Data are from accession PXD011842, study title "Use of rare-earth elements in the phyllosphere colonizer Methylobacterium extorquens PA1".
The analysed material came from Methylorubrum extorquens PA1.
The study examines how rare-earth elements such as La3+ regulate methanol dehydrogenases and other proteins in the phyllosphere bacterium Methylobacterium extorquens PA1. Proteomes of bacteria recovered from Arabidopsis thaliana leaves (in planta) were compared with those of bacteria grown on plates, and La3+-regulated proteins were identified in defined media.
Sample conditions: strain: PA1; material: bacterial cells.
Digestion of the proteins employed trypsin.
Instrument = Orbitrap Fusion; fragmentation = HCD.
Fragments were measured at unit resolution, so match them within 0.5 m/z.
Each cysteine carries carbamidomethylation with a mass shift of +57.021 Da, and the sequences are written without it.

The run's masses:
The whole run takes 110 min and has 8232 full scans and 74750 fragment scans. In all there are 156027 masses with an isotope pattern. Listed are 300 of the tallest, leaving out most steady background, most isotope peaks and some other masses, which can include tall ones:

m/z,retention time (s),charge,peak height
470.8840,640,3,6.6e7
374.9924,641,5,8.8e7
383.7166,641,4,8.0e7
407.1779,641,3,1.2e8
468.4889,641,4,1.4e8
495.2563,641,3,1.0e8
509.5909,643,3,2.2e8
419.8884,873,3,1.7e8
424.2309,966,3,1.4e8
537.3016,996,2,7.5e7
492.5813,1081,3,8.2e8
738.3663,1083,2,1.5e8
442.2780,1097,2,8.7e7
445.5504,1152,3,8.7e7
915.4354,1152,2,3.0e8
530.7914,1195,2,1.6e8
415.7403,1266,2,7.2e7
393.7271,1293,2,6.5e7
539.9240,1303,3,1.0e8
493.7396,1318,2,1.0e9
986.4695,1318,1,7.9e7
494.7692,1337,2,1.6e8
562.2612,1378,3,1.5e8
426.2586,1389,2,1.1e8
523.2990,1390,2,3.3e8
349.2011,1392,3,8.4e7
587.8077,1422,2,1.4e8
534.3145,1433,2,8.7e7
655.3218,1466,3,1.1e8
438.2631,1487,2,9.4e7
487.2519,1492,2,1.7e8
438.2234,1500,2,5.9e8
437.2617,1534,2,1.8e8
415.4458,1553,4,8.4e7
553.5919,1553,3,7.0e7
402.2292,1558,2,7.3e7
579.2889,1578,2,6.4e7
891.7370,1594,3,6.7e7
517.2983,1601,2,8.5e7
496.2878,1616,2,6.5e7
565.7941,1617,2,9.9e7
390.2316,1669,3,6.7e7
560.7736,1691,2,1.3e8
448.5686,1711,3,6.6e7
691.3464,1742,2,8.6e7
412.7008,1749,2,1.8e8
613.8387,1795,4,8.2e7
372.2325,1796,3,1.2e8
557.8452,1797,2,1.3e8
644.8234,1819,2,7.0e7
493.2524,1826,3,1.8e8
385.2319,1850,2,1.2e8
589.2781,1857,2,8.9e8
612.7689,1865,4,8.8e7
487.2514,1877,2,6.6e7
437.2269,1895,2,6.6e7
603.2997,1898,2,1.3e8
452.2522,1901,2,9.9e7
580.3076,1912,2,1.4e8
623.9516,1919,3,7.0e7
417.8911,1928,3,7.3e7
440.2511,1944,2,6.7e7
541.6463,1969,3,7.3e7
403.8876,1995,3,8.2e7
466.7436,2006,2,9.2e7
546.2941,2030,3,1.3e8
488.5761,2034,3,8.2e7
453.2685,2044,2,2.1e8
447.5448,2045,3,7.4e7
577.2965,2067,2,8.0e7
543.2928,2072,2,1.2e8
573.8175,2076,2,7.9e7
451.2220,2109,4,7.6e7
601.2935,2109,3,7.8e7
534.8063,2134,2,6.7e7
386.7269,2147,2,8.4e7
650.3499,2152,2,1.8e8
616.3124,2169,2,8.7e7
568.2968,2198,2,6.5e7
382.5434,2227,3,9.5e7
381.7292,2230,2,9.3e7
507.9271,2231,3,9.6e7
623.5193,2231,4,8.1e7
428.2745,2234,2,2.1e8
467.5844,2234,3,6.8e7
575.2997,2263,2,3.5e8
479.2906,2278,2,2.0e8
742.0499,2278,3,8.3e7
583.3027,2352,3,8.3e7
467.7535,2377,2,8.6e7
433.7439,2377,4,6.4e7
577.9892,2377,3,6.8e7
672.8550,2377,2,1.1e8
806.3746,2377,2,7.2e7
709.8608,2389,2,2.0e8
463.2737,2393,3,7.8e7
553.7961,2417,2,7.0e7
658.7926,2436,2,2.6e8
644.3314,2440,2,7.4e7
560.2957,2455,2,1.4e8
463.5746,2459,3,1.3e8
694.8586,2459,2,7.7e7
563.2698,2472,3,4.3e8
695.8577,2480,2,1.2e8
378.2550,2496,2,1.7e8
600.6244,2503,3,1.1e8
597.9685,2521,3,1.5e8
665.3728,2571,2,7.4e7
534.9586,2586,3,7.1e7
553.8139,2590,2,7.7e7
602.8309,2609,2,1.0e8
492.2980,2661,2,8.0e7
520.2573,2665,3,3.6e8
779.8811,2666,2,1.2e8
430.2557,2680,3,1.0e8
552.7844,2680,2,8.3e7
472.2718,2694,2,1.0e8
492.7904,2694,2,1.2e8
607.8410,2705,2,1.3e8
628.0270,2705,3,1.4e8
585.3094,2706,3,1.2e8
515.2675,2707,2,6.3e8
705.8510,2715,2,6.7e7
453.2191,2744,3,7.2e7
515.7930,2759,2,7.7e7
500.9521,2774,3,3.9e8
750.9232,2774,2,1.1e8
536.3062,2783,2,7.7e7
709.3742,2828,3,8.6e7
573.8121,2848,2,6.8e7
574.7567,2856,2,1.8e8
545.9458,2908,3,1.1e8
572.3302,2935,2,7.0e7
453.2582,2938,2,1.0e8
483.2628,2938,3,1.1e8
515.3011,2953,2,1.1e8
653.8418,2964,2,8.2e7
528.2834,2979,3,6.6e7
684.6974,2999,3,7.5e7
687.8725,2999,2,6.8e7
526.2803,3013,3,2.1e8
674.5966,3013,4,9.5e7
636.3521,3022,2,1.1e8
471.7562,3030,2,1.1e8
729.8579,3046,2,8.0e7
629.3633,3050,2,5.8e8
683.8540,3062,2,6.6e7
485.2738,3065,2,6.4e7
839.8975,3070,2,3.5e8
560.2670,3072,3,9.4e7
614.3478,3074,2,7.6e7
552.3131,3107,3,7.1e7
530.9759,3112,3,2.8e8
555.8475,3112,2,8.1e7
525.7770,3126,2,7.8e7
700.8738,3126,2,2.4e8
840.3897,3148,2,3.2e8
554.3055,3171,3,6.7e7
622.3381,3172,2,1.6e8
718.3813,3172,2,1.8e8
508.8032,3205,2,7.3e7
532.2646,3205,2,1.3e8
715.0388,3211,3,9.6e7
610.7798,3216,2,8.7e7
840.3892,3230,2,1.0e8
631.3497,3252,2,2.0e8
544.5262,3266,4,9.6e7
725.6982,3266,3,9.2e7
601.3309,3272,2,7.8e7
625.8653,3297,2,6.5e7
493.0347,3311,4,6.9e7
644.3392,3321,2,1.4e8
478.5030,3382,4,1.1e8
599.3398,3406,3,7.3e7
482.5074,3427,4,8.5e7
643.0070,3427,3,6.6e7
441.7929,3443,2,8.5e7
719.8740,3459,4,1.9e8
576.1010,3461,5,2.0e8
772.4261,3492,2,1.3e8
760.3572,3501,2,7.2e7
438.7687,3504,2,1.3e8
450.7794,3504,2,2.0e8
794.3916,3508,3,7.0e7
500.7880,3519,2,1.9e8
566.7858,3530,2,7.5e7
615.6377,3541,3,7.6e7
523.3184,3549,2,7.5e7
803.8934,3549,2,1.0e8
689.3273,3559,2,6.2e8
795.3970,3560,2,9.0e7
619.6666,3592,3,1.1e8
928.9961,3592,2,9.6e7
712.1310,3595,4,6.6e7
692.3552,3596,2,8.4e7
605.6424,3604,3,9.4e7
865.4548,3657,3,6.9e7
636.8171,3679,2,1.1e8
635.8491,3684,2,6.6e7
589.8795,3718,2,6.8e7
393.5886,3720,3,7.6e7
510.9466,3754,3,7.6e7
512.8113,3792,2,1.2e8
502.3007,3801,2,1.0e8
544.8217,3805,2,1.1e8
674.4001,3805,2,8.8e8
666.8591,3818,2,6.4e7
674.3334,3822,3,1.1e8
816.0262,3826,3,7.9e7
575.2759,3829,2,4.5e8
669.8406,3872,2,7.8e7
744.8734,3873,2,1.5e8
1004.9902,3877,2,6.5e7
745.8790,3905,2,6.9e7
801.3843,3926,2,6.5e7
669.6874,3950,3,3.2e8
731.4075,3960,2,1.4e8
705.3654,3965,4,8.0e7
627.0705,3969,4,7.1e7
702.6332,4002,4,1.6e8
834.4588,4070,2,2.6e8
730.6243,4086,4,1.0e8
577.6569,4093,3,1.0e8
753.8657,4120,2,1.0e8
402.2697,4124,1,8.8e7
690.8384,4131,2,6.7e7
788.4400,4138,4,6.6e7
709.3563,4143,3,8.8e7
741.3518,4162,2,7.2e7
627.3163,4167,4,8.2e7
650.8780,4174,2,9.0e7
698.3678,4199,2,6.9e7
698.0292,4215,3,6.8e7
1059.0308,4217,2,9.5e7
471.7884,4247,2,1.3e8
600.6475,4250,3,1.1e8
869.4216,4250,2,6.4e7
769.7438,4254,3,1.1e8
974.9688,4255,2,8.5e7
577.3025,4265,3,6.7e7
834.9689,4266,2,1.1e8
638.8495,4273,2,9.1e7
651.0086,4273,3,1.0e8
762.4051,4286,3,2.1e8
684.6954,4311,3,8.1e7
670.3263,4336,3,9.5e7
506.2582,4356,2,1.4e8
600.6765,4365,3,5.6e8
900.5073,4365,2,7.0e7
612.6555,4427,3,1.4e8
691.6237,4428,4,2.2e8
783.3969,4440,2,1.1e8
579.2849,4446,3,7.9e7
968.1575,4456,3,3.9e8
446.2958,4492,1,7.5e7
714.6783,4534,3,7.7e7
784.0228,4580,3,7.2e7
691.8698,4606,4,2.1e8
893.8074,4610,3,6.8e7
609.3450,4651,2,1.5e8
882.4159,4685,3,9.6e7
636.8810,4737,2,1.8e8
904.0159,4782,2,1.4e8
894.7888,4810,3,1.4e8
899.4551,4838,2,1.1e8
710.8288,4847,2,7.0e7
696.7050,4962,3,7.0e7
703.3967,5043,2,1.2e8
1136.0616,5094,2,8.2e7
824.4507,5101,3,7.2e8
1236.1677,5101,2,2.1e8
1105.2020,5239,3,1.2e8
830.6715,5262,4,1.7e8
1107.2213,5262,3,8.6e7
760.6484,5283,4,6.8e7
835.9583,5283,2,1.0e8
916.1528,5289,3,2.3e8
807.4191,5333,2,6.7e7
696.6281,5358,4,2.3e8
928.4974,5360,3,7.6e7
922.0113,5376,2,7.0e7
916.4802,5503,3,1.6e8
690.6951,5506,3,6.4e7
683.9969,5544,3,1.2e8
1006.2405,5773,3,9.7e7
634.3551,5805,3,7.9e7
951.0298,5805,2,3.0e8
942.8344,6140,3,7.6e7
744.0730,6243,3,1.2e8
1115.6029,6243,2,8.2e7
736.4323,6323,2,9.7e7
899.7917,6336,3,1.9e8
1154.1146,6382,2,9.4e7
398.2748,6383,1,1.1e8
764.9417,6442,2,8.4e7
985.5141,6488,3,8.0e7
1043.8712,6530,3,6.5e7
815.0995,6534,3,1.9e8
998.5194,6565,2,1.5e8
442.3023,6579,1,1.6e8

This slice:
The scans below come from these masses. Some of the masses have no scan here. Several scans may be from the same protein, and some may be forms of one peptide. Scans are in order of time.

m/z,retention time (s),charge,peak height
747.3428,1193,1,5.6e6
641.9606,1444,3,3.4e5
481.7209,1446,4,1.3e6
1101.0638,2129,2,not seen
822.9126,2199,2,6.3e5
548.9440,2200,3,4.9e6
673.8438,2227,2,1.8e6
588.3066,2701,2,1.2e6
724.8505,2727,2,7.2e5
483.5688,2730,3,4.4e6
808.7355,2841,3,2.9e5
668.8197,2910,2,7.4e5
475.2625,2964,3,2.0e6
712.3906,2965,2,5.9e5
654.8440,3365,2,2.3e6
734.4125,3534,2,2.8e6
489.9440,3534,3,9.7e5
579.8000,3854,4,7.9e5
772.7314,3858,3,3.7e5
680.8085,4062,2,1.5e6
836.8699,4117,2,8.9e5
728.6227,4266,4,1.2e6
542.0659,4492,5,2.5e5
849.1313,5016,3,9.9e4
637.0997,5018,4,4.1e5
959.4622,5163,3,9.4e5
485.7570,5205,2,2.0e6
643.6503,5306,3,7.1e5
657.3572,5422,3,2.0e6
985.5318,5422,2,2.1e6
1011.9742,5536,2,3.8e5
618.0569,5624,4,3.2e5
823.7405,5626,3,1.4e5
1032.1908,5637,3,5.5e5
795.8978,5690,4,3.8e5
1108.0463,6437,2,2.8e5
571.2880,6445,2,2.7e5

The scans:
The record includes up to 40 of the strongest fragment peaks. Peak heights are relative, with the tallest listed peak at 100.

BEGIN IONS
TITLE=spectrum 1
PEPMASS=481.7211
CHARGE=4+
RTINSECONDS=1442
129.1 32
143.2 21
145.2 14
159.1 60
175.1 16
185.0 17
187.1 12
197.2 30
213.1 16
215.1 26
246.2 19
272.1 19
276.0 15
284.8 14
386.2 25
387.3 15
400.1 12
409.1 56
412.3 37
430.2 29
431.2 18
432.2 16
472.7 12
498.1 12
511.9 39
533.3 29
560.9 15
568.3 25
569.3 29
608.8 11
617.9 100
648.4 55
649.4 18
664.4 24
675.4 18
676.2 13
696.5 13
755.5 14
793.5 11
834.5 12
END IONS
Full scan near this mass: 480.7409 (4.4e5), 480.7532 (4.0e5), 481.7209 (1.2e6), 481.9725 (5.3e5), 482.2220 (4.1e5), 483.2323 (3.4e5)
Possible sequences: {"EIATCDPDYYKHQQR": "secure, 99%"}
Protein: Leucine--tRNA ligase (leuS, B7KV50, Methylorubrum extorquens)
Annotation:
| m/z | ion |
|---|---|
| 175.1 | y1 |
| 215.1 | a2 |
| 284.8 | y4++ |
| 412.3 | y9+++ |
| 511.9 | y7++ |
| 533.3 | b9++ |
| 568.3 | y4 |
| 569.3 | y8++ |
| 617.9 | y9++ |
| 675.4 | y10++ |
| 696.5 | y5 |
| 755.5 | y11++ |

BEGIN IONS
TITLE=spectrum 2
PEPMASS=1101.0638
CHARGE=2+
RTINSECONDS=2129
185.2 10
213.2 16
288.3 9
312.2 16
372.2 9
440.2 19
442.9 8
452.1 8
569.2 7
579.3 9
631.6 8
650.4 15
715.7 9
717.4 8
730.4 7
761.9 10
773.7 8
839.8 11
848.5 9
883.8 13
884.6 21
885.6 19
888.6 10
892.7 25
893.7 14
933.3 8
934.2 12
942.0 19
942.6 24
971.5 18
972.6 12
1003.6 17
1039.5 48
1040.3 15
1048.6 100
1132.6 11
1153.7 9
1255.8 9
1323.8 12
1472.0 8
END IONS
Possible sequences: unknown

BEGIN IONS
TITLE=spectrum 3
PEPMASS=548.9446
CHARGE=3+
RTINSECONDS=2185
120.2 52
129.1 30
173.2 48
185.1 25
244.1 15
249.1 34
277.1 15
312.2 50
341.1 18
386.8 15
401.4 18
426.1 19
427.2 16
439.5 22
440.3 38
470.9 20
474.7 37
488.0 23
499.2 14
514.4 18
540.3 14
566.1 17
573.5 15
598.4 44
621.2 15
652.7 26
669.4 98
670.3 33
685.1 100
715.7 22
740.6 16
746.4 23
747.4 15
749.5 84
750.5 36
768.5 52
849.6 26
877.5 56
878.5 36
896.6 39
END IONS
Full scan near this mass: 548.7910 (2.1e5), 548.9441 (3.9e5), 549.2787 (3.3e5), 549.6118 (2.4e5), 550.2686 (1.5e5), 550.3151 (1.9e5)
Possible sequences: {"FEERPSMVATRPPAG": "secure, 99%"}
Protein: Putative glutathione S-transferase (TK0001_2255, A0A2N9ANB3, Methylorubrum extorquens)
Annotation:
| m/z | ion |
|---|---|
| 120.2 | Imm-F |
| 129.1 | y2-H2O |
| 244.1 | y3 |
| 249.1 | a2 or y5++ |
| 277.1 | b2 |
| 341.1 | y4 |
| 439.5 | b7++ |
| 598.4 | y6 |
| 669.4 | y7 |
| 670.3 | y7 isotope |
| 685.1 | y13++ |
| 740.6 | y14-H2O++ |
| 746.4 | b6 |
| 749.5 | y14++ |
| 768.5 | y8 |
| 877.5 | b7 |
| 878.5 | b7 isotope |

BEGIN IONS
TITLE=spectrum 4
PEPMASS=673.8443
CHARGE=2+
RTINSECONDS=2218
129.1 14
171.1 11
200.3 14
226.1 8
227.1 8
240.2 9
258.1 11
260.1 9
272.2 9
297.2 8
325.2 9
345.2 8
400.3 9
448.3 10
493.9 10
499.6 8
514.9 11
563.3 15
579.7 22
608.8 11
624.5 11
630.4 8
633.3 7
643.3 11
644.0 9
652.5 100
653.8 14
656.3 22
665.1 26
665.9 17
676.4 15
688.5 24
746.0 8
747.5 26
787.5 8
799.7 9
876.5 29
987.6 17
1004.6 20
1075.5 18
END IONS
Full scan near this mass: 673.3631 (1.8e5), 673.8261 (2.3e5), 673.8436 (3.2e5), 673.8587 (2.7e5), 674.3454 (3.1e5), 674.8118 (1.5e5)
Possible sequences: {"IGTAQEAIDTAEK": "secure, 99%"}
Protein: Leucine--tRNA ligase (leuS, B7KV50, Methylorubrum extorquens)
Annotation:
| m/z | ion |
|---|---|
| 129.1 | y1-H2O |
| 171.1 | b2 |
| 258.1 | y2-H2O |
| 272.2 | b3 |
| 325.2 | b4-H2O |
| 448.3 | y4 |
| 493.9 | y9-H2O++ |
| 563.3 | y5 |
| 643.3 | a7 |
| 665.1 | p-H2O++ |
| 676.4 | y6 |
| 747.5 | y7 |
| 876.5 | y8 |
| 987.6 | y9-NH3 |
| 1004.6 | y9 |
| 1075.5 | y10 |

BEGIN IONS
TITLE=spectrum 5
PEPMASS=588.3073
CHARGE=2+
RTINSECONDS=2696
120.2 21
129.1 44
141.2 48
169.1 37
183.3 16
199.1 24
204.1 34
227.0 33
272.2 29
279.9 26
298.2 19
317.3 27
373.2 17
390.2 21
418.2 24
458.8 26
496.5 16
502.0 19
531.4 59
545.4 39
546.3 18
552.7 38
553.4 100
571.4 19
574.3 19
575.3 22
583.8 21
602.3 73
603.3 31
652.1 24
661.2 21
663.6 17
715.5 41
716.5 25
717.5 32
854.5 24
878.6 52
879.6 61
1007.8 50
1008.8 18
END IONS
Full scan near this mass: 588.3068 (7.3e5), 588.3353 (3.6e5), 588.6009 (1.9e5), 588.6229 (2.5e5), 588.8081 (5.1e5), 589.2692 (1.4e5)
Possible sequences: {"APEYLAINER": "secure, 99%"}
Protein: Glutathione S-transferase N-terminal domain-containing protein (KEC54_27835, A0AAX3WF85, Methylorubrum extorquens)
Annotation:
| m/z | ion |
|---|---|
| 141.2 | a2 |
| 169.1 | b2 |
| 298.2 | b3 |
| 418.2 | y3 |
| 531.4 | y4 |
| 574.3 | b5 |
| 602.3 | y5 |
| 603.3 | y5 isotope |
| 715.5 | y6 |
| 854.5 | b8-H2O |
| 878.6 | y7 |

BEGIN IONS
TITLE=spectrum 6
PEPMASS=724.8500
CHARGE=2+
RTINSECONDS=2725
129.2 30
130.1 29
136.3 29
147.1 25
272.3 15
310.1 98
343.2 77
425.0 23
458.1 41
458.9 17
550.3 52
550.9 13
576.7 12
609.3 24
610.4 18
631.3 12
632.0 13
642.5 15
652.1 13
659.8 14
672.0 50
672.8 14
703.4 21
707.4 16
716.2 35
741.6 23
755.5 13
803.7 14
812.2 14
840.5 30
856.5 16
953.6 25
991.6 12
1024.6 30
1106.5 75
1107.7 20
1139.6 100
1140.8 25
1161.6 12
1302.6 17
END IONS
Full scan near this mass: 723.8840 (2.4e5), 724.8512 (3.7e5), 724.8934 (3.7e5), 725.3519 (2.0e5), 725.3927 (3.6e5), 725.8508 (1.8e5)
Possible sequences: {"FSDIAWRDDAPR": "probable, 90%"}
Protein: Putative glutathione S-transferase (TK0001_2255, A0A2N9ANB3, Methylorubrum extorquens)
Annotation:
| m/z | ion |
|---|---|
| 272.3 | y2 |
| 343.2 | y3 |
| 458.1 | y4 |
| 458.9 | y4 isotope |
| 550.3 | y9++ |
| 642.5 | y11-H2O++ |
| 716.2 | p-H2O++ |
| 991.6 | b8 |
| 1106.5 | b9 |
| 1107.7 | b9 isotope |

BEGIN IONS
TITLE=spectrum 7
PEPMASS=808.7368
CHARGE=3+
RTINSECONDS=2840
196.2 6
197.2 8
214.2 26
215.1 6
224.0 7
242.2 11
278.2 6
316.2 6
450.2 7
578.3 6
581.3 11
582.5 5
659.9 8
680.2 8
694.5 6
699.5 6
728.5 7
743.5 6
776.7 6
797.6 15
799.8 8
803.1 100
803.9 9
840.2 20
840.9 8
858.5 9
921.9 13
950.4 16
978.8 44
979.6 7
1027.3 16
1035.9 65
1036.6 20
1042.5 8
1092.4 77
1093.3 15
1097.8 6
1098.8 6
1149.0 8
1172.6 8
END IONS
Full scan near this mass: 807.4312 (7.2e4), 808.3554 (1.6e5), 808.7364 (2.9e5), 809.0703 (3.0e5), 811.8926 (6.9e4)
Possible sequences: {"QLINGGYTTRPSYDNAEQQLR": "probable, 90%"}
Protein: RND efflux transporter, MFP subunit (cliA, A0A2N9AKB4, Methylorubrum extorquens)
Annotation:
| m/z | ion |
|---|---|
| 214.2 | a2 |
| 224.0 | b2-H2O |
| 242.2 | b2 |
| 803.1 | p-H2O+++ |
| 840.2 | y14++ |
| 840.9 | b15++ |
| 858.5 | y7 |
| 921.9 | y15++ |
| 950.4 | y16++ |
| 978.8 | y17++ |
| 1035.9 | y18++ |
| 1092.4 | y19++ |
| 1149.0 | y20++ |

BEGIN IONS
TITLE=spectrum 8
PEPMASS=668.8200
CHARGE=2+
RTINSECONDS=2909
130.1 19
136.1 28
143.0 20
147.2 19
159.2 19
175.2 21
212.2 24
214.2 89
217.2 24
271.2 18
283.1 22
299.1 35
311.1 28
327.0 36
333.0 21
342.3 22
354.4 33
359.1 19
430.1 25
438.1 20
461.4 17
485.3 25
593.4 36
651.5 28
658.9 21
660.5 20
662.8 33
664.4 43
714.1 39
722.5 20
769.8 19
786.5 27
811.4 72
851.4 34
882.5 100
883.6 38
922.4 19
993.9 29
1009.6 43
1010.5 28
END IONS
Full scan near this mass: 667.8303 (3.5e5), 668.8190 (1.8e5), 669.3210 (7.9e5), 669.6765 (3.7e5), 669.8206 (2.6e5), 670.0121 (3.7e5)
Possible sequences: {"AAALQAFAEECR": "secure, 99%"}
Protein: Leucine--tRNA ligase (leuS, B7KV50, Methylorubrum extorquens)
Annotation:
| m/z | ion |
|---|---|
| 143.0 | b2 |
| 175.2 | y1 |
| 214.2 | b3 |
| 327.0 | b4 |
| 438.1 | b5-NH3 |
| 593.4 | y4 |
| 664.4 | y5 |
| 811.4 | y6 |
| 882.5 | y7 |
| 883.6 | y7 isotope |

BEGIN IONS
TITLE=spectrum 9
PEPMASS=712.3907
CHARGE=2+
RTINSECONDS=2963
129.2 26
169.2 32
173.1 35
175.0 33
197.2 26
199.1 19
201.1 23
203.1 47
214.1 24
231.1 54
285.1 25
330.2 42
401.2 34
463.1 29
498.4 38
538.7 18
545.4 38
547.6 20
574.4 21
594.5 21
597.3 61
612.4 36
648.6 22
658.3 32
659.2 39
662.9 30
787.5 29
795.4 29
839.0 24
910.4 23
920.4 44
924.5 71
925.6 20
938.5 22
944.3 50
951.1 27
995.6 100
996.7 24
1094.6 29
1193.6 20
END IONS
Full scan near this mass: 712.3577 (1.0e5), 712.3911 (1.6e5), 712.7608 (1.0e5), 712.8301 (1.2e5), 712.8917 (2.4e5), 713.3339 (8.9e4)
Possible sequences: {"VMVVAHELGLAER": "secure, 99%"}
Protein: Putative glutathione S-transferase (TK0001_2255, A0A2N9ANB3, Methylorubrum extorquens)
Annotation:
| m/z | ion |
|---|---|
| 175.0 | y1 |
| 203.1 | a2 |
| 214.1 | b2-NH3 |
| 231.1 | b2 |
| 330.2 | b3 |
| 463.1 | y8++ |
| 498.4 | y9++ |
| 545.4 | y5 |
| 597.3 | y11++ |
| 658.3 | y6 |
| 662.9 | y12++ |
| 787.5 | y7 |
| 924.5 | y8 |
| 925.6 | y8 isotope |
| 995.6 | y9 |
| 996.7 | y9 isotope |
| 1094.6 | y10 |
| 1193.6 | y11 |

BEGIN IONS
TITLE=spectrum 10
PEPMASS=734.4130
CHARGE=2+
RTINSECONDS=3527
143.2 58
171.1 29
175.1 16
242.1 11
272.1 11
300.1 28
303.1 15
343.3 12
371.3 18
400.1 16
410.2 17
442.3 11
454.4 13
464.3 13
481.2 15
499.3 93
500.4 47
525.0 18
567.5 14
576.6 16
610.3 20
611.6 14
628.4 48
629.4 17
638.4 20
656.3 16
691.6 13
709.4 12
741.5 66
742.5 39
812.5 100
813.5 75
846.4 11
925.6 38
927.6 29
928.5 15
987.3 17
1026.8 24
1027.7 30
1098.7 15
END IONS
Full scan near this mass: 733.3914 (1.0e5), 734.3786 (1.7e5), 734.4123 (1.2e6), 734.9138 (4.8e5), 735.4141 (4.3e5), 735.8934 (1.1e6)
Possible sequences: {"AVEAATLALEPVQR": "secure, 99%"}
Protein: a variant or close relative of Leucine--tRNA ligase (leuS, B7KV50, Methylorubrum extorquens)
Annotation:
| m/z | ion |
|---|---|
| 143.2 | a2 |
| 171.1 | b2 |
| 175.1 | y1 |
| 272.1 | a3 |
| 300.1 | b3 |
| 303.1 | y2 |
| 371.3 | b4 |
| 442.3 | b5 |
| 481.2 | y4-H2O |
| 499.3 | y4 |
| 610.3 | y5-H2O |
| 628.4 | y5 |
| 629.4 | y5 isotope |
| 638.4 | b7-H2O |
| 656.3 | b7 |
| 709.4 | b8-H2O |
| 741.5 | y6 |
| 742.5 | y6 isotope |
| 812.5 | y7 |
| 925.6 | y8 |
| 1026.8 | y9 |

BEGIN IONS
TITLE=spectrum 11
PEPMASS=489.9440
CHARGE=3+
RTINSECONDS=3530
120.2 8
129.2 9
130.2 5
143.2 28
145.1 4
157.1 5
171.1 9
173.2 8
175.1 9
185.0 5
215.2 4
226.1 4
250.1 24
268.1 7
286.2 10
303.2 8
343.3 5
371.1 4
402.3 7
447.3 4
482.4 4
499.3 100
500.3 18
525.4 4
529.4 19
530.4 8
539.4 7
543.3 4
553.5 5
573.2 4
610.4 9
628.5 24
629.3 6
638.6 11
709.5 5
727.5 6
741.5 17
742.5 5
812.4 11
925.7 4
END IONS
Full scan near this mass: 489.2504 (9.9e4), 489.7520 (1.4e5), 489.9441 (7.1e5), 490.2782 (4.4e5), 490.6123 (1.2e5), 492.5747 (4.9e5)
The same neutral mass as scan 10, at another charge and at about the same time. Shared peaks include scan 10's b2, y1, y2, y4, y5, y6 and y7.
Possible sequences: {"AVEAATLALEPVQR": "secure, 99%"}
Protein: a variant or close relative of Leucine--tRNA ligase (leuS, B7KV50, Methylorubrum extorquens)
Annotation:
| m/z | ion |
|---|---|
| 143.2 | a2 or y2-H2O++ |
| 157.1 | y1-H2O |
| 171.1 | b2 |
| 175.1 | y1 |
| 250.1 | y4++ |
| 286.2 | y2-NH3 |
| 303.2 | y2 |
| 402.3 | y3 |
| 499.3 | y4 |
| 500.3 | y4 isotope |
| 543.3 | b6 |
| 610.4 | y5-H2O |
| 628.5 | y5 |
| 629.3 | y5 isotope |
| 638.6 | b13-H2O++ |
| 709.5 | b8-H2O |
| 727.5 | b8 |
| 741.5 | y6 |
| 742.5 | y6 isotope |
| 812.4 | y7 |

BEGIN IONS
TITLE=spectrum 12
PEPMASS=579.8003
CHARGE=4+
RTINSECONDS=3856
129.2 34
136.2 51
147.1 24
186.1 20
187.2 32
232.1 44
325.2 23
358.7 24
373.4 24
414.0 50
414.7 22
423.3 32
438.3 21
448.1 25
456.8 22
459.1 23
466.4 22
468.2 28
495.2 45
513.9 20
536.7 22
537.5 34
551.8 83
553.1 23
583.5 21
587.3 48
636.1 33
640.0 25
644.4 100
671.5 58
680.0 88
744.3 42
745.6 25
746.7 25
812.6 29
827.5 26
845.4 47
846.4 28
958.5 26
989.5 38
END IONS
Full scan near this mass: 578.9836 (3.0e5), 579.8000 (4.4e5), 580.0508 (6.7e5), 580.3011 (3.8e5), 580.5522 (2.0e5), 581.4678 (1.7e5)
Possible sequences: {"CVAHIYTLANALDEGLRGGASK": "secure, 98%"}
Protein: Leucine--tRNA ligase (leuS, B7KV50, Methylorubrum extorquens)
Annotation:
| m/z | ion |
|---|---|
| 136.2 | Imm-Y |
| 147.1 | y1 |
| 232.1 | a2 |
| 373.4 | y8++ |
| 423.3 | b7++ |
| 468.2 | b4 |
| 495.2 | y10++ |
| 551.8 | y11++ |
| 587.3 | y12++ |
| 644.4 | y13++ |
| 680.0 | y14++ |
| 744.3 | b6 |
| 827.5 | b7-H2O |
| 845.4 | b7 |
| 846.4 | b7 isotope |
| 958.5 | b8 |
| 989.5 | y10 |

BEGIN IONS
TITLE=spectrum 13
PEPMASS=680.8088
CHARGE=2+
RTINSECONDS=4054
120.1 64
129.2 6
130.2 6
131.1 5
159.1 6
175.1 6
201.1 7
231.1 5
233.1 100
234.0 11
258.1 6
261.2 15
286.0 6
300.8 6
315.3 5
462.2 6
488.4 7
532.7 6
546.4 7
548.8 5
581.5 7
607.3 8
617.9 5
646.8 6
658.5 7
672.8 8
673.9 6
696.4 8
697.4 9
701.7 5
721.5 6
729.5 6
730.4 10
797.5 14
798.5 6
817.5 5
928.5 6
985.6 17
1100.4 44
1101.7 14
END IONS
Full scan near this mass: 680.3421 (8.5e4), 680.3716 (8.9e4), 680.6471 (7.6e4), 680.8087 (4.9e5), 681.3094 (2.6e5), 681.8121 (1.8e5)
Possible sequences: {"FLDGMTTDDAFK": "secure, 99%"}
Protein: Leucine--tRNA ligase (leuS, B7KV50, Methylorubrum extorquens)
Annotation:
| m/z | ion |
|---|---|
| 129.2 | y1-H2O |
| 233.1 | a2 |
| 261.2 | b2 |
| 462.2 | y4-H2O |
| 546.4 | b5-H2O |
| 607.3 | y11++ |
| 696.4 | y6 |
| 797.5 | y7 |
| 798.5 | y7 isotope |
| 928.5 | y8 |
| 985.6 | y9 |
| 1100.4 | y10 |

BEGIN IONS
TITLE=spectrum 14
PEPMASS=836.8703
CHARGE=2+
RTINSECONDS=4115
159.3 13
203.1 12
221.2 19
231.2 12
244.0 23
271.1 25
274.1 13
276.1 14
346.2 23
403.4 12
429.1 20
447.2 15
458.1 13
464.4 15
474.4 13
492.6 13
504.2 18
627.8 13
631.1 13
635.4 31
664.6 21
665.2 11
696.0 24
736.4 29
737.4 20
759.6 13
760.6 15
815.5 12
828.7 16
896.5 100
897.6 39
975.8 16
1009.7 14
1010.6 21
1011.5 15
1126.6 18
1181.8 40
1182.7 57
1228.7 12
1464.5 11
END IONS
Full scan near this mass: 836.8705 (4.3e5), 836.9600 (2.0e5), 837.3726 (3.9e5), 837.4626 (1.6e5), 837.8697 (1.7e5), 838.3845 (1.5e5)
Possible sequences: {"GADTFGDLCTMTEVR": "secure, 99%"}
Protein: Glutathione S-transferase N-terminal domain-containing protein (KEC54_27835, A0AAX3WF85, Methylorubrum extorquens)
Annotation:
| m/z | ion |
|---|---|
| 244.0 | b3 |
| 274.1 | y2 |
| 403.4 | y3 |
| 464.4 | a5 |
| 474.4 | b5-H2O |
| 504.2 | y4 |
| 635.4 | y5 |
| 665.2 | y11++ |
| 736.4 | y6 |
| 896.5 | y7 |
| 897.6 | y7 isotope |
| 1009.7 | y8 |
| 1181.8 | y10 |

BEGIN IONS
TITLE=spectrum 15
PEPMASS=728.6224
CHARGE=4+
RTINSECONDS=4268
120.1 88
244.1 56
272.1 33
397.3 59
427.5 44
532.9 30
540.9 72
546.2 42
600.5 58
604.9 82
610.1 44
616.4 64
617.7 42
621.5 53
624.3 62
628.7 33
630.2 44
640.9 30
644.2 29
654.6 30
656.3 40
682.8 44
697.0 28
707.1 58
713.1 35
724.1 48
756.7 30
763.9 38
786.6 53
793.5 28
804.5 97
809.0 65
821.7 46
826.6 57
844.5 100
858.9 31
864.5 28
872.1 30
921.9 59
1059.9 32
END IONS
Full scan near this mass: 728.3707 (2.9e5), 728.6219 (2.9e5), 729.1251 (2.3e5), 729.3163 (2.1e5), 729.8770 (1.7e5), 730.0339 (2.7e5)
Possible sequences: no reliable match

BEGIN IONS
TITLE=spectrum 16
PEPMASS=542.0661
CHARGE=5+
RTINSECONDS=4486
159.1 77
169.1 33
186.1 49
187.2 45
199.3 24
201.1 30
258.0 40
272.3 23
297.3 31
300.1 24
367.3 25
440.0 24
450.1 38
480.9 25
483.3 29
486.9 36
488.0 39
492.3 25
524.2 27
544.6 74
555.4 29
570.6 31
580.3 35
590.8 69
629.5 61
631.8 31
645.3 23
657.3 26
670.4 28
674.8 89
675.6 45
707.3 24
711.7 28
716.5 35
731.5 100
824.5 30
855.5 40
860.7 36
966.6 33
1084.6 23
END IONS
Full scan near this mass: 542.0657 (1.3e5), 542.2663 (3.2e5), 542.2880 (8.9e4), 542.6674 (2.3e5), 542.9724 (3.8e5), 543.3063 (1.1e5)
Possible sequences: {"GQAVADEWMAWLSTGHHIAYAHVR": "probable, 90%"}
Protein: Glutathione S-transferase N-terminal domain-containing protein (KEC54_27835, A0AAX3WF85, Methylorubrum extorquens)
Annotation:
| m/z | ion |
|---|---|
| 159.1 | Imm-W |
| 186.1 | b2 |
| 488.0 | y13+++ |
| 524.2 | b6-H2O |
| 645.3 | y5 |
| 674.8 | y12++ |
| 716.5 | y6 |
| 731.5 | y13++ |
| 824.5 | y14++ |
| 966.6 | y8 |

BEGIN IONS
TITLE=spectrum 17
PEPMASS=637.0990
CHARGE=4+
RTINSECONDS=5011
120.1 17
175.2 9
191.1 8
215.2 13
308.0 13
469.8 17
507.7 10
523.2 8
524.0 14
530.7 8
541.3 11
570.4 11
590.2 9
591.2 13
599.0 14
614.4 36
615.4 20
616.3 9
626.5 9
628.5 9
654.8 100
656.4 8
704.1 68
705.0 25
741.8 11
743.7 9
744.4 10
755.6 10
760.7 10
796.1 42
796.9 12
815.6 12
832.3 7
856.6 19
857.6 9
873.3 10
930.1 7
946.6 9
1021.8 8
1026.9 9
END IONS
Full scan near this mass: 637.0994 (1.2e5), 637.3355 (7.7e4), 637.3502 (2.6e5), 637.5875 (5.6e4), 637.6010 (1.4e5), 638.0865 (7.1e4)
Possible sequences: {"RVEVGDHVTADQVLAVLEPLTQR": "secure, 99%"}
Protein: RND efflux transporter, MFP subunit (cliA, A0A2N9AKB4, Methylorubrum extorquens)
Annotation:
| m/z | ion |
|---|---|
| 175.2 | y1 |
| 308.0 | y5++ |
| 469.8 | b13+++ |
| 507.7 | b14+++ |
| 523.2 | b5-H2O |
| 541.3 | b5 |
| 570.4 | y10++ |
| 590.2 | b11++ |
| 614.4 | y5 |
| 654.8 | b12++ |
| 656.4 | b6 |
| 704.1 | b13++ |
| 741.8 | y13++ |
| 743.7 | y6 |
| 760.7 | b14++ |
| 796.1 | b15++ |
| 856.6 | y7 |
| 857.6 | y7 isotope |

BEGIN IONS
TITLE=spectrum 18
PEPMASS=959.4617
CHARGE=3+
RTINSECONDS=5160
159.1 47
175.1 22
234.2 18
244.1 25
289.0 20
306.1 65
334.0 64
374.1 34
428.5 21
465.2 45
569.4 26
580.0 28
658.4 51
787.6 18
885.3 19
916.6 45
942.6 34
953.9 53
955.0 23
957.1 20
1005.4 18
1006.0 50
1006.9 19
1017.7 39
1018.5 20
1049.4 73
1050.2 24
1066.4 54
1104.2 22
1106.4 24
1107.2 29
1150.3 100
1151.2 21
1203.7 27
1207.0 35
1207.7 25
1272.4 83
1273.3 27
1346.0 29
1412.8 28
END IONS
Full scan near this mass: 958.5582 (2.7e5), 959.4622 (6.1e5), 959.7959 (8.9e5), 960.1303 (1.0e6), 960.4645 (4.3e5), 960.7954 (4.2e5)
Possible sequences: {"WFMLSDSPPERDVIWTEEGVQGAAR": "secure, 99%"}
Protein: Leucine--tRNA ligase (leuS, B7KV50, Methylorubrum extorquens)
Annotation:
| m/z | ion |
|---|---|
| 159.1 | Imm-W |
| 175.1 | y1 |
| 306.1 | a2 |
| 334.0 | b2 |
| 374.1 | y4 |
| 465.2 | b3 |
| 658.4 | y7 |
| 787.6 | y8 |
| 916.6 | y9 |
| 957.1 | y17++ |
| 1005.4 | y18++ |
| 1017.7 | y10 |
| 1049.4 | y19++ |
| 1106.4 | y20++ |
| 1150.3 | y21++ |
| 1203.7 | y11 |
| 1207.0 | y22++ |
| 1272.4 | y23++ |
| 1346.0 | y24++ |

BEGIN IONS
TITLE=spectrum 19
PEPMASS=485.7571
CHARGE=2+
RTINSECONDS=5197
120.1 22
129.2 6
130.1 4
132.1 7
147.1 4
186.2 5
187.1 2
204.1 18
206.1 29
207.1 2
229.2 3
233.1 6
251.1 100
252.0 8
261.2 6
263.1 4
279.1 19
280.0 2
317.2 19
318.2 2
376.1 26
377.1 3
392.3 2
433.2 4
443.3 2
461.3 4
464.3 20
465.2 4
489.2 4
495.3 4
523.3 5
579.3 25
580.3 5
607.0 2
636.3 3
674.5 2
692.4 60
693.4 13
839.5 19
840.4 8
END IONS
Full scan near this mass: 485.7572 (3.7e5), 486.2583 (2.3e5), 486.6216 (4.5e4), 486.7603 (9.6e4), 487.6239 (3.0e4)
Possible sequences: {"MFLDFLGK": "secure, 99%"}
Protein: Leucine--tRNA ligase (leuS, B7KV50, Methylorubrum extorquens)
Annotation:
| m/z | ion |
|---|---|
| 120.1 | Imm-F |
| 129.2 | y1-H2O |
| 147.1 | y1 |
| 186.2 | y2-H2O |
| 204.1 | y2 |
| 251.1 | a2 |
| 261.2 | b2-H2O |
| 279.1 | b2 |
| 317.2 | y3 |
| 392.3 | b3 |
| 464.3 | y4 |
| 465.2 | y4 isotope |
| 489.2 | b4-H2O |
| 579.3 | y5 |
| 580.3 | y5 isotope |
| 636.3 | b5-H2O |
| 674.5 | y6-H2O |
| 692.4 | y6 |
| 693.4 | y6 isotope |
| 839.5 | y7 |
| 840.4 | y7 isotope |

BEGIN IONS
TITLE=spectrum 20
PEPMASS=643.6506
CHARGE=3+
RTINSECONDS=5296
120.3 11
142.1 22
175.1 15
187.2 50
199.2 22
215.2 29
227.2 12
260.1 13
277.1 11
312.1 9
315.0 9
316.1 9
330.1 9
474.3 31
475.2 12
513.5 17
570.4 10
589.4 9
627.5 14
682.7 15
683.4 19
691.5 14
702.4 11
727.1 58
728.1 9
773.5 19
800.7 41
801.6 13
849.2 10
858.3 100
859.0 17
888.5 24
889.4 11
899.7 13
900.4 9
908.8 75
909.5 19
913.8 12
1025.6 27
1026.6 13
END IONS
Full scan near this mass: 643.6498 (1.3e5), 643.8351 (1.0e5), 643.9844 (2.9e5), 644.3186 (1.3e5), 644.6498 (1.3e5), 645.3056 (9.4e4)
Possible sequences: {"ITDFAQDLHDALDGLER": "secure, 99%"}
Protein: Leucine--tRNA ligase (leuS, B7KV50, Methylorubrum extorquens)
Annotation:
| m/z | ion |
|---|---|
| 120.3 | Imm-F |
| 175.1 | y1 |
| 187.2 | a2 |
| 215.2 | b2 |
| 312.1 | b3-H2O |
| 330.1 | b3 |
| 474.3 | y4 |
| 475.2 | y4 isotope |
| 513.5 | y9++ |
| 589.4 | y5 |
| 627.5 | y11++ |
| 691.5 | y12++ |
| 702.4 | y6 |
| 727.1 | y13++ |
| 773.5 | y7 |
| 800.7 | y14++ |
| 849.2 | y15-H2O++ |
| 858.3 | y15++ |
| 888.5 | y8 |
| 889.4 | y8 isotope |
| 908.8 | y16++ |
| 1025.6 | y9 |
| 1026.6 | y9 isotope |

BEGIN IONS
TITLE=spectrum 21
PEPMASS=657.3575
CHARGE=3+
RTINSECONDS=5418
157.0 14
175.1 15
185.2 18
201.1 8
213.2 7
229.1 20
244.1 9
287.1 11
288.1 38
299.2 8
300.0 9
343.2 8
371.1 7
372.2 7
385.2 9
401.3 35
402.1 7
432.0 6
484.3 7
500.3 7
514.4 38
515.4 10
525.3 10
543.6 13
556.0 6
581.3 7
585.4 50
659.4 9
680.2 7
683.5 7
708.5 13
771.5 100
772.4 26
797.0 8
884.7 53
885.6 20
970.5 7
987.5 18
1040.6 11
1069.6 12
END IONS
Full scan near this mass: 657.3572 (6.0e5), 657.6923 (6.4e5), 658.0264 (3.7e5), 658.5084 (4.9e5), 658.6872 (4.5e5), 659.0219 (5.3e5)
Possible sequences: {"ALNEQSTADGVLDAALLIR": "secure, 99%"}
Protein: Putative glutathione S-transferase (TK0001_2255, A0A2N9ANB3, Methylorubrum extorquens)
Annotation:
| m/z | ion |
|---|---|
| 157.0 | y1-H2O or a2 |
| 175.1 | y1 |
| 185.2 | b2 |
| 201.1 | y3++ |
| 288.1 | y2 |
| 299.2 | b3 |
| 401.3 | y3 |
| 402.1 | y3 isotope |
| 514.4 | y4 |
| 515.4 | y4 isotope |
| 543.6 | b11++ |
| 585.4 | y5 |
| 771.5 | y7 |
| 772.4 | y7 isotope |
| 884.7 | y8 or y17-H2O++ |
| 970.5 | b10-NH3 |
| 987.5 | b10 |
| 1040.6 | y10 |

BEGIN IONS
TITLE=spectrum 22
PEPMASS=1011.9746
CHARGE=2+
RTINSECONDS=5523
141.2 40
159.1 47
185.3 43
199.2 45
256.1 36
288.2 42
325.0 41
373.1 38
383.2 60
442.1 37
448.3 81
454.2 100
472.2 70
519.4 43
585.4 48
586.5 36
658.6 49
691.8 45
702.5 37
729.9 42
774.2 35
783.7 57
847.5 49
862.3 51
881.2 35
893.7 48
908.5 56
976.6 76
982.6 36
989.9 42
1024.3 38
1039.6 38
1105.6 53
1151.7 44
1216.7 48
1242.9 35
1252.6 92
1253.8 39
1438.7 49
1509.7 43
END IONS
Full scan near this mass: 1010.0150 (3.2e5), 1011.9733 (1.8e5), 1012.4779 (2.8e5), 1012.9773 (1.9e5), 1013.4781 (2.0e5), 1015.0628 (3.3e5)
Possible sequences: {"IESALAWFEEQAEASGER": "probable, 90%"}
Protein: a variant or close relative of Putative glutathione S-transferase (TK0001_2255, A0A2N9ANB3, Methylorubrum extorquens)
Annotation:
| m/z | ion |
|---|---|
| 159.1 | Imm-W |
| 383.2 | b4-H2O |
| 448.3 | y4 |
| 519.4 | y5 |
| 585.4 | b6 |
| 847.5 | y8 |
| 976.6 | y9 |
| 1105.6 | y10 |
| 1252.6 | y11 |
| 1438.7 | y12 |
| 1509.7 | y13 |

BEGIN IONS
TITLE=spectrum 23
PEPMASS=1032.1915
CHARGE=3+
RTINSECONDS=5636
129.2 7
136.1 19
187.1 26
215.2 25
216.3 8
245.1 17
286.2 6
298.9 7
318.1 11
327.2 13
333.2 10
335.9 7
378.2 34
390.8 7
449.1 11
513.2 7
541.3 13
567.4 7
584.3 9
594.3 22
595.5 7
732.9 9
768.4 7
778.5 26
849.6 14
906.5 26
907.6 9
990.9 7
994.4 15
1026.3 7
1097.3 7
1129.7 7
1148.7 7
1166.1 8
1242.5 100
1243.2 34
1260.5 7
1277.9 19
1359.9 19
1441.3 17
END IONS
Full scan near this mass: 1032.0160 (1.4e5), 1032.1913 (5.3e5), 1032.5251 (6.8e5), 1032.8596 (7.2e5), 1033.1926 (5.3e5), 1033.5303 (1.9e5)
Possible sequences: {"TLYYAPGACSLASHIVLEEIGAPYETIR": "probable, 90%"}
Protein: Glutathione S-transferase N-terminal domain-containing protein (KEC54_27835, A0AAX3WF85, Methylorubrum extorquens)
Annotation:
| m/z | ion |
|---|---|
| 136.1 | Imm-Y |
| 215.2 | b2 |
| 378.2 | b3 |
| 513.2 | a4 |
| 541.3 | b4 |
| 584.3 | a5 |
| 594.3 | b5-H2O |
| 778.5 | y6 |
| 849.6 | y7 |
| 906.5 | y8 |
| 907.6 | y8 isotope |
| 1026.3 | p-H2O+++ |
| 1129.7 | y20++ |
| 1148.7 | y10 |
| 1242.5 | y23++ |
| 1277.9 | y24++ |

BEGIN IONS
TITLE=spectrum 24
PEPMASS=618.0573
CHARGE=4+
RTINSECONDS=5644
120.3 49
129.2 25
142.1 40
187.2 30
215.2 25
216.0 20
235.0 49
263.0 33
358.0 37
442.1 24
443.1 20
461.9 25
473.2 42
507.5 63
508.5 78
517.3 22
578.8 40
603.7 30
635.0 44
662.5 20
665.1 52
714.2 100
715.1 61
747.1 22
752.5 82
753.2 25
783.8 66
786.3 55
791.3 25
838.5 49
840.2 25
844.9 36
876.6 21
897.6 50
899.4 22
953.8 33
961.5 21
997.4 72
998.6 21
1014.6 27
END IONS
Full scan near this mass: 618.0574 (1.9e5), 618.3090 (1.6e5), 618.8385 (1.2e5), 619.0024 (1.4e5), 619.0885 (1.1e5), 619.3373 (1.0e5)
Compared with scan 20, this peptide measures about 540.27 Da heavier. Recurring here: scan 20's b2. Moved by the same mass, divided by the ion's charge: scan 20's y4 to 1014.6 (y8 here), y9++ to 783.8 (y13++ here), y11++ to 897.6 (y15++ here), y12++ to 961.5 (y16++ here), y13++ to 997.4 (y17++ here).
Possible sequences: {"ITDFAQDLHDALDGLERWPEK": "secure, 99%"}
Protein: Leucine--tRNA ligase (leuS, B7KV50, Methylorubrum extorquens)
Annotation:
| m/z | ion |
|---|---|
| 120.3 | Imm-F |
| 129.2 | y1-H2O |
| 187.2 | a2 or y3++ |
| 215.2 | b2 |
| 578.8 | b10++ |
| 665.1 | y17+++ |
| 714.2 | y18+++ |
| 752.5 | y19+++ |
| 783.8 | y13++ |
| 786.3 | y20+++ |
| 791.3 | b7 |
| 840.2 | y14++ |
| 876.6 | a8 |
| 897.6 | y15++ |
| 961.5 | y16++ |
| 997.4 | y17++ |
| 1014.6 | y8 |

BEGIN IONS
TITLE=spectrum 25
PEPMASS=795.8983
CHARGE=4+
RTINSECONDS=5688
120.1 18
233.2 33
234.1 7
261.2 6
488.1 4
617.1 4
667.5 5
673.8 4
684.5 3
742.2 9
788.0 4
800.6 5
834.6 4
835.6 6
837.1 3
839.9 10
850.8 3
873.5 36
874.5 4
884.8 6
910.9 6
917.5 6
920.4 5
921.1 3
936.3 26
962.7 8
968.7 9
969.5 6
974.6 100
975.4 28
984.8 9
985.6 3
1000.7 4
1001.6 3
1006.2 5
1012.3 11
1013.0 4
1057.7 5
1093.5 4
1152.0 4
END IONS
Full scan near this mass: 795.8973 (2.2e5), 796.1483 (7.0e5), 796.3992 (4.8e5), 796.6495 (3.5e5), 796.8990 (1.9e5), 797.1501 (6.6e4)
Possible sequences: {"FLDGMTTDDAFKAVADRLEGETLGNAPVAR": "probable, 90%"}
Protein: Leucine--tRNA ligase (leuS, B7KV50, Methylorubrum extorquens)
Annotation:
| m/z | ion |
|---|---|
| 120.1 | Imm-F |
| 233.2 | a2 |
| 261.2 | b2 |
| 684.5 | y7 |
| 742.2 | y14++ |
| 873.5 | y25+++ |
| 936.3 | y27+++ |
| 974.6 | y28+++ |
| 984.8 | b18++ |
| 1057.7 | y20++ |

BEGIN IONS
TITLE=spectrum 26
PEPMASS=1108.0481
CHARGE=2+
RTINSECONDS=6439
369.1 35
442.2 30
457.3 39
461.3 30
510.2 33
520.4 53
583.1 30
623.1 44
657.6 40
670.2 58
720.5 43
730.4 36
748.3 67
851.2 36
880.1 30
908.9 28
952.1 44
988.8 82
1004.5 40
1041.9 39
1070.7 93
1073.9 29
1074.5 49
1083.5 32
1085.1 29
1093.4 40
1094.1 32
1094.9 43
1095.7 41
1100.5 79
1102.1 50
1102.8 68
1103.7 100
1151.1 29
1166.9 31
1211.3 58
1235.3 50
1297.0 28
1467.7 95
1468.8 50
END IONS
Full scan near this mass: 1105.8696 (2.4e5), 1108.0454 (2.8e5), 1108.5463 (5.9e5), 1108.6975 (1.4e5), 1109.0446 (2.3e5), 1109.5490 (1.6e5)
Possible sequences: {"AEGDDLFPGFAPLWIEGPAGR": "favoured, 80%"}
Protein: Alpha/beta hydrolase (KEC54_21820, A0AAX3WC77, Methylorubrum extorquens), if the peptide is right
Annotation:
| m/z | ion |
|---|---|
| 457.3 | y5 |
| 583.1 | b6-H2O |
| 657.6 | y12++ |
| 730.4 | b7-H2O |
| 748.3 | b7 |
| 1166.9 | y11 |
| 1467.7 | y14 |
| 1468.8 | y14 isotope |

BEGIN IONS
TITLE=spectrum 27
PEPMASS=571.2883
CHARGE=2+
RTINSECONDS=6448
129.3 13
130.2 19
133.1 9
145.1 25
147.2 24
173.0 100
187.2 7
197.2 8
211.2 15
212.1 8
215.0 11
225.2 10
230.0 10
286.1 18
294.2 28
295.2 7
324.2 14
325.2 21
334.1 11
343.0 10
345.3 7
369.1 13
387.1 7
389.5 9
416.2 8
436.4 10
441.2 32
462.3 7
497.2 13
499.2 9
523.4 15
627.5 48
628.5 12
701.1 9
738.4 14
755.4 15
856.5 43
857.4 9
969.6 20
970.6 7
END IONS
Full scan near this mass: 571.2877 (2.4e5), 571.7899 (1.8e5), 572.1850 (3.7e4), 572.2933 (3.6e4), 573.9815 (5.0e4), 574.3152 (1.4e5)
Possible sequences: {"[Carbamyl]-ELTQWFFK": "probable, 90%"}
Protein: Leucine--tRNA ligase (leuS, B7KV50, Methylorubrum extorquens)
Annotation:
| m/z | ion |
|---|---|
| 145.1 | a1 |
| 147.2 | y1 |
| 173.0 | b1 |
| 286.1 | b2 |
| 294.2 | y2 |
| 369.1 | b3-H2O |
| 387.1 | b3 |
| 441.2 | y3 |
| 497.2 | b4-H2O |
| 627.5 | y4 |
| 628.5 | y4 isotope |
| 738.4 | y5-NH3 |
| 755.4 | y5 |
| 856.5 | y6 |
| 857.4 | y6 isotope |
| 969.6 | y7 |
| 970.6 | y7 isotope |

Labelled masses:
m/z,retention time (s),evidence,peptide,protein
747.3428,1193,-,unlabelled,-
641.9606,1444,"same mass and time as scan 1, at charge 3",EIATCDPDYYKHQQR,leuS
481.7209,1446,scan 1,EIATCDPDYYKHQQR,leuS
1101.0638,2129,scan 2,unlabelled,-
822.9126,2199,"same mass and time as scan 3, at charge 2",FEERPSMVATRPPAG,Putative glutathione S-transferase (A0A2N9ANB3)
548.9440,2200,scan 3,FEERPSMVATRPPAG,Putative glutathione S-transferase (A0A2N9ANB3)
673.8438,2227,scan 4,IGTAQEAIDTAEK,leuS
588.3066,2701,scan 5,APEYLAINER,Glutathione S-transferase N-terminal domain-containing protein (A0AAX3WF85)
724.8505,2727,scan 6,FSDIAWRDDAPR,Putative glutathione S-transferase (A0A2N9ANB3)
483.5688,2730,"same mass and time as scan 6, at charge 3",FSDIAWRDDAPR,Putative glutathione S-transferase (A0A2N9ANB3)
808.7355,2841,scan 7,QLINGGYTTRPSYDNAEQQLR,cliA
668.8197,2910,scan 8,AAALQAFAEECR,leuS
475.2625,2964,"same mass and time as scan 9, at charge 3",VMVVAHELGLAER,Putative glutathione S-transferase (A0A2N9ANB3)
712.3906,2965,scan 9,VMVVAHELGLAER,Putative glutathione S-transferase (A0A2N9ANB3)
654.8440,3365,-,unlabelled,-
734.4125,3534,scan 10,AVEAATLALEPVQR,a variant or close relative of leuS
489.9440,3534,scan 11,AVEAATLALEPVQR,a variant or close relative of leuS
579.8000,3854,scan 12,CVAHIYTLANALDEGLRGGASK,leuS
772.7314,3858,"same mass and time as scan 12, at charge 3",CVAHIYTLANALDEGLRGGASK,leuS
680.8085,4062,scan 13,FLDGMTTDDAFK,leuS
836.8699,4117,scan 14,GADTFGDLCTMTEVR,Glutathione S-transferase N-terminal domain-containing protein (A0AAX3WF85)
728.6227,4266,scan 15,unlabelled,-
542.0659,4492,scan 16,GQAVADEWMAWLSTGHHIAYAHVR,Glutathione S-transferase N-terminal domain-containing protein (A0AAX3WF85)
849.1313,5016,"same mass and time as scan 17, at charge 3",RVEVGDHVTADQVLAVLEPLTQR,cliA
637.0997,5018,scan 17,RVEVGDHVTADQVLAVLEPLTQR,cliA
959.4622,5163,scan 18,WFMLSDSPPERDVIWTEEGVQGAAR,leuS
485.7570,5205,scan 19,MFLDFLGK,leuS
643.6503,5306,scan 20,ITDFAQDLHDALDGLER,leuS
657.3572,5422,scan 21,ALNEQSTADGVLDAALLIR,Putative glutathione S-transferase (A0A2N9ANB3)
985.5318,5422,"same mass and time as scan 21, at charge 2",ALNEQSTADGVLDAALLIR,Putative glutathione S-transferase (A0A2N9ANB3)
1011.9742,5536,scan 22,IESALAWFEEQAEASGER,a variant or close relative of Putative glutathione S-transferase (A0A2N9ANB3)
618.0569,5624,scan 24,ITDFAQDLHDALDGLERWPEK,leuS
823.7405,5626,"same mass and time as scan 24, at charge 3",ITDFAQDLHDALDGLERWPEK,leuS
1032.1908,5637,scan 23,TLYYAPGACSLASHIVLEEIGAPYETIR,Glutathione S-transferase N-terminal domain-containing protein (A0AAX3WF85)
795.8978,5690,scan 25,FLDGMTTDDAFKAVADRLEGETLGNAPVAR,leuS
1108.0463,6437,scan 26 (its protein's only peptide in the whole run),AEGDDLFPGFAPLWIEGPAGR (uncertain),"Alpha/beta hydrolase (A0AAX3WC77), if the peptide is right (rests on one peptide)"
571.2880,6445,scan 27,[Carbamyl]-ELTQWFFK,leuS

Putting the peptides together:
- Scans 1, 4, 8, 10, 11, 12, 13, 18, 19, 20, 24, 25 and 27: 12 peptides of Leucine--tRNA ligase (leuS, B7KV50, Methylorubrum extorquens) or of its close relatives.
- Scans 3, 6, 9, 21 and 22: 5 peptides of Putative glutathione S-transferase (TK0001_2255, A0A2N9ANB3, Methylorubrum extorquens) or of its close relatives.
- Scans 5, 14, 16 and 23: 4 peptides of Glutathione S-transferase N-terminal domain-containing protein (KEC54_27835, A0AAX3WF85, Methylorubrum extorquens). These scans cover residues 5-32, 42-51, 90-113 and 132-146 of its 214 residues.
- Scans 7 and 17: 2 peptides of RND efflux transporter, MFP subunit (cliA, A0A2N9AKB4, Methylorubrum extorquens). These scans cover residues 88-110 and 139-159 of its 387 residues.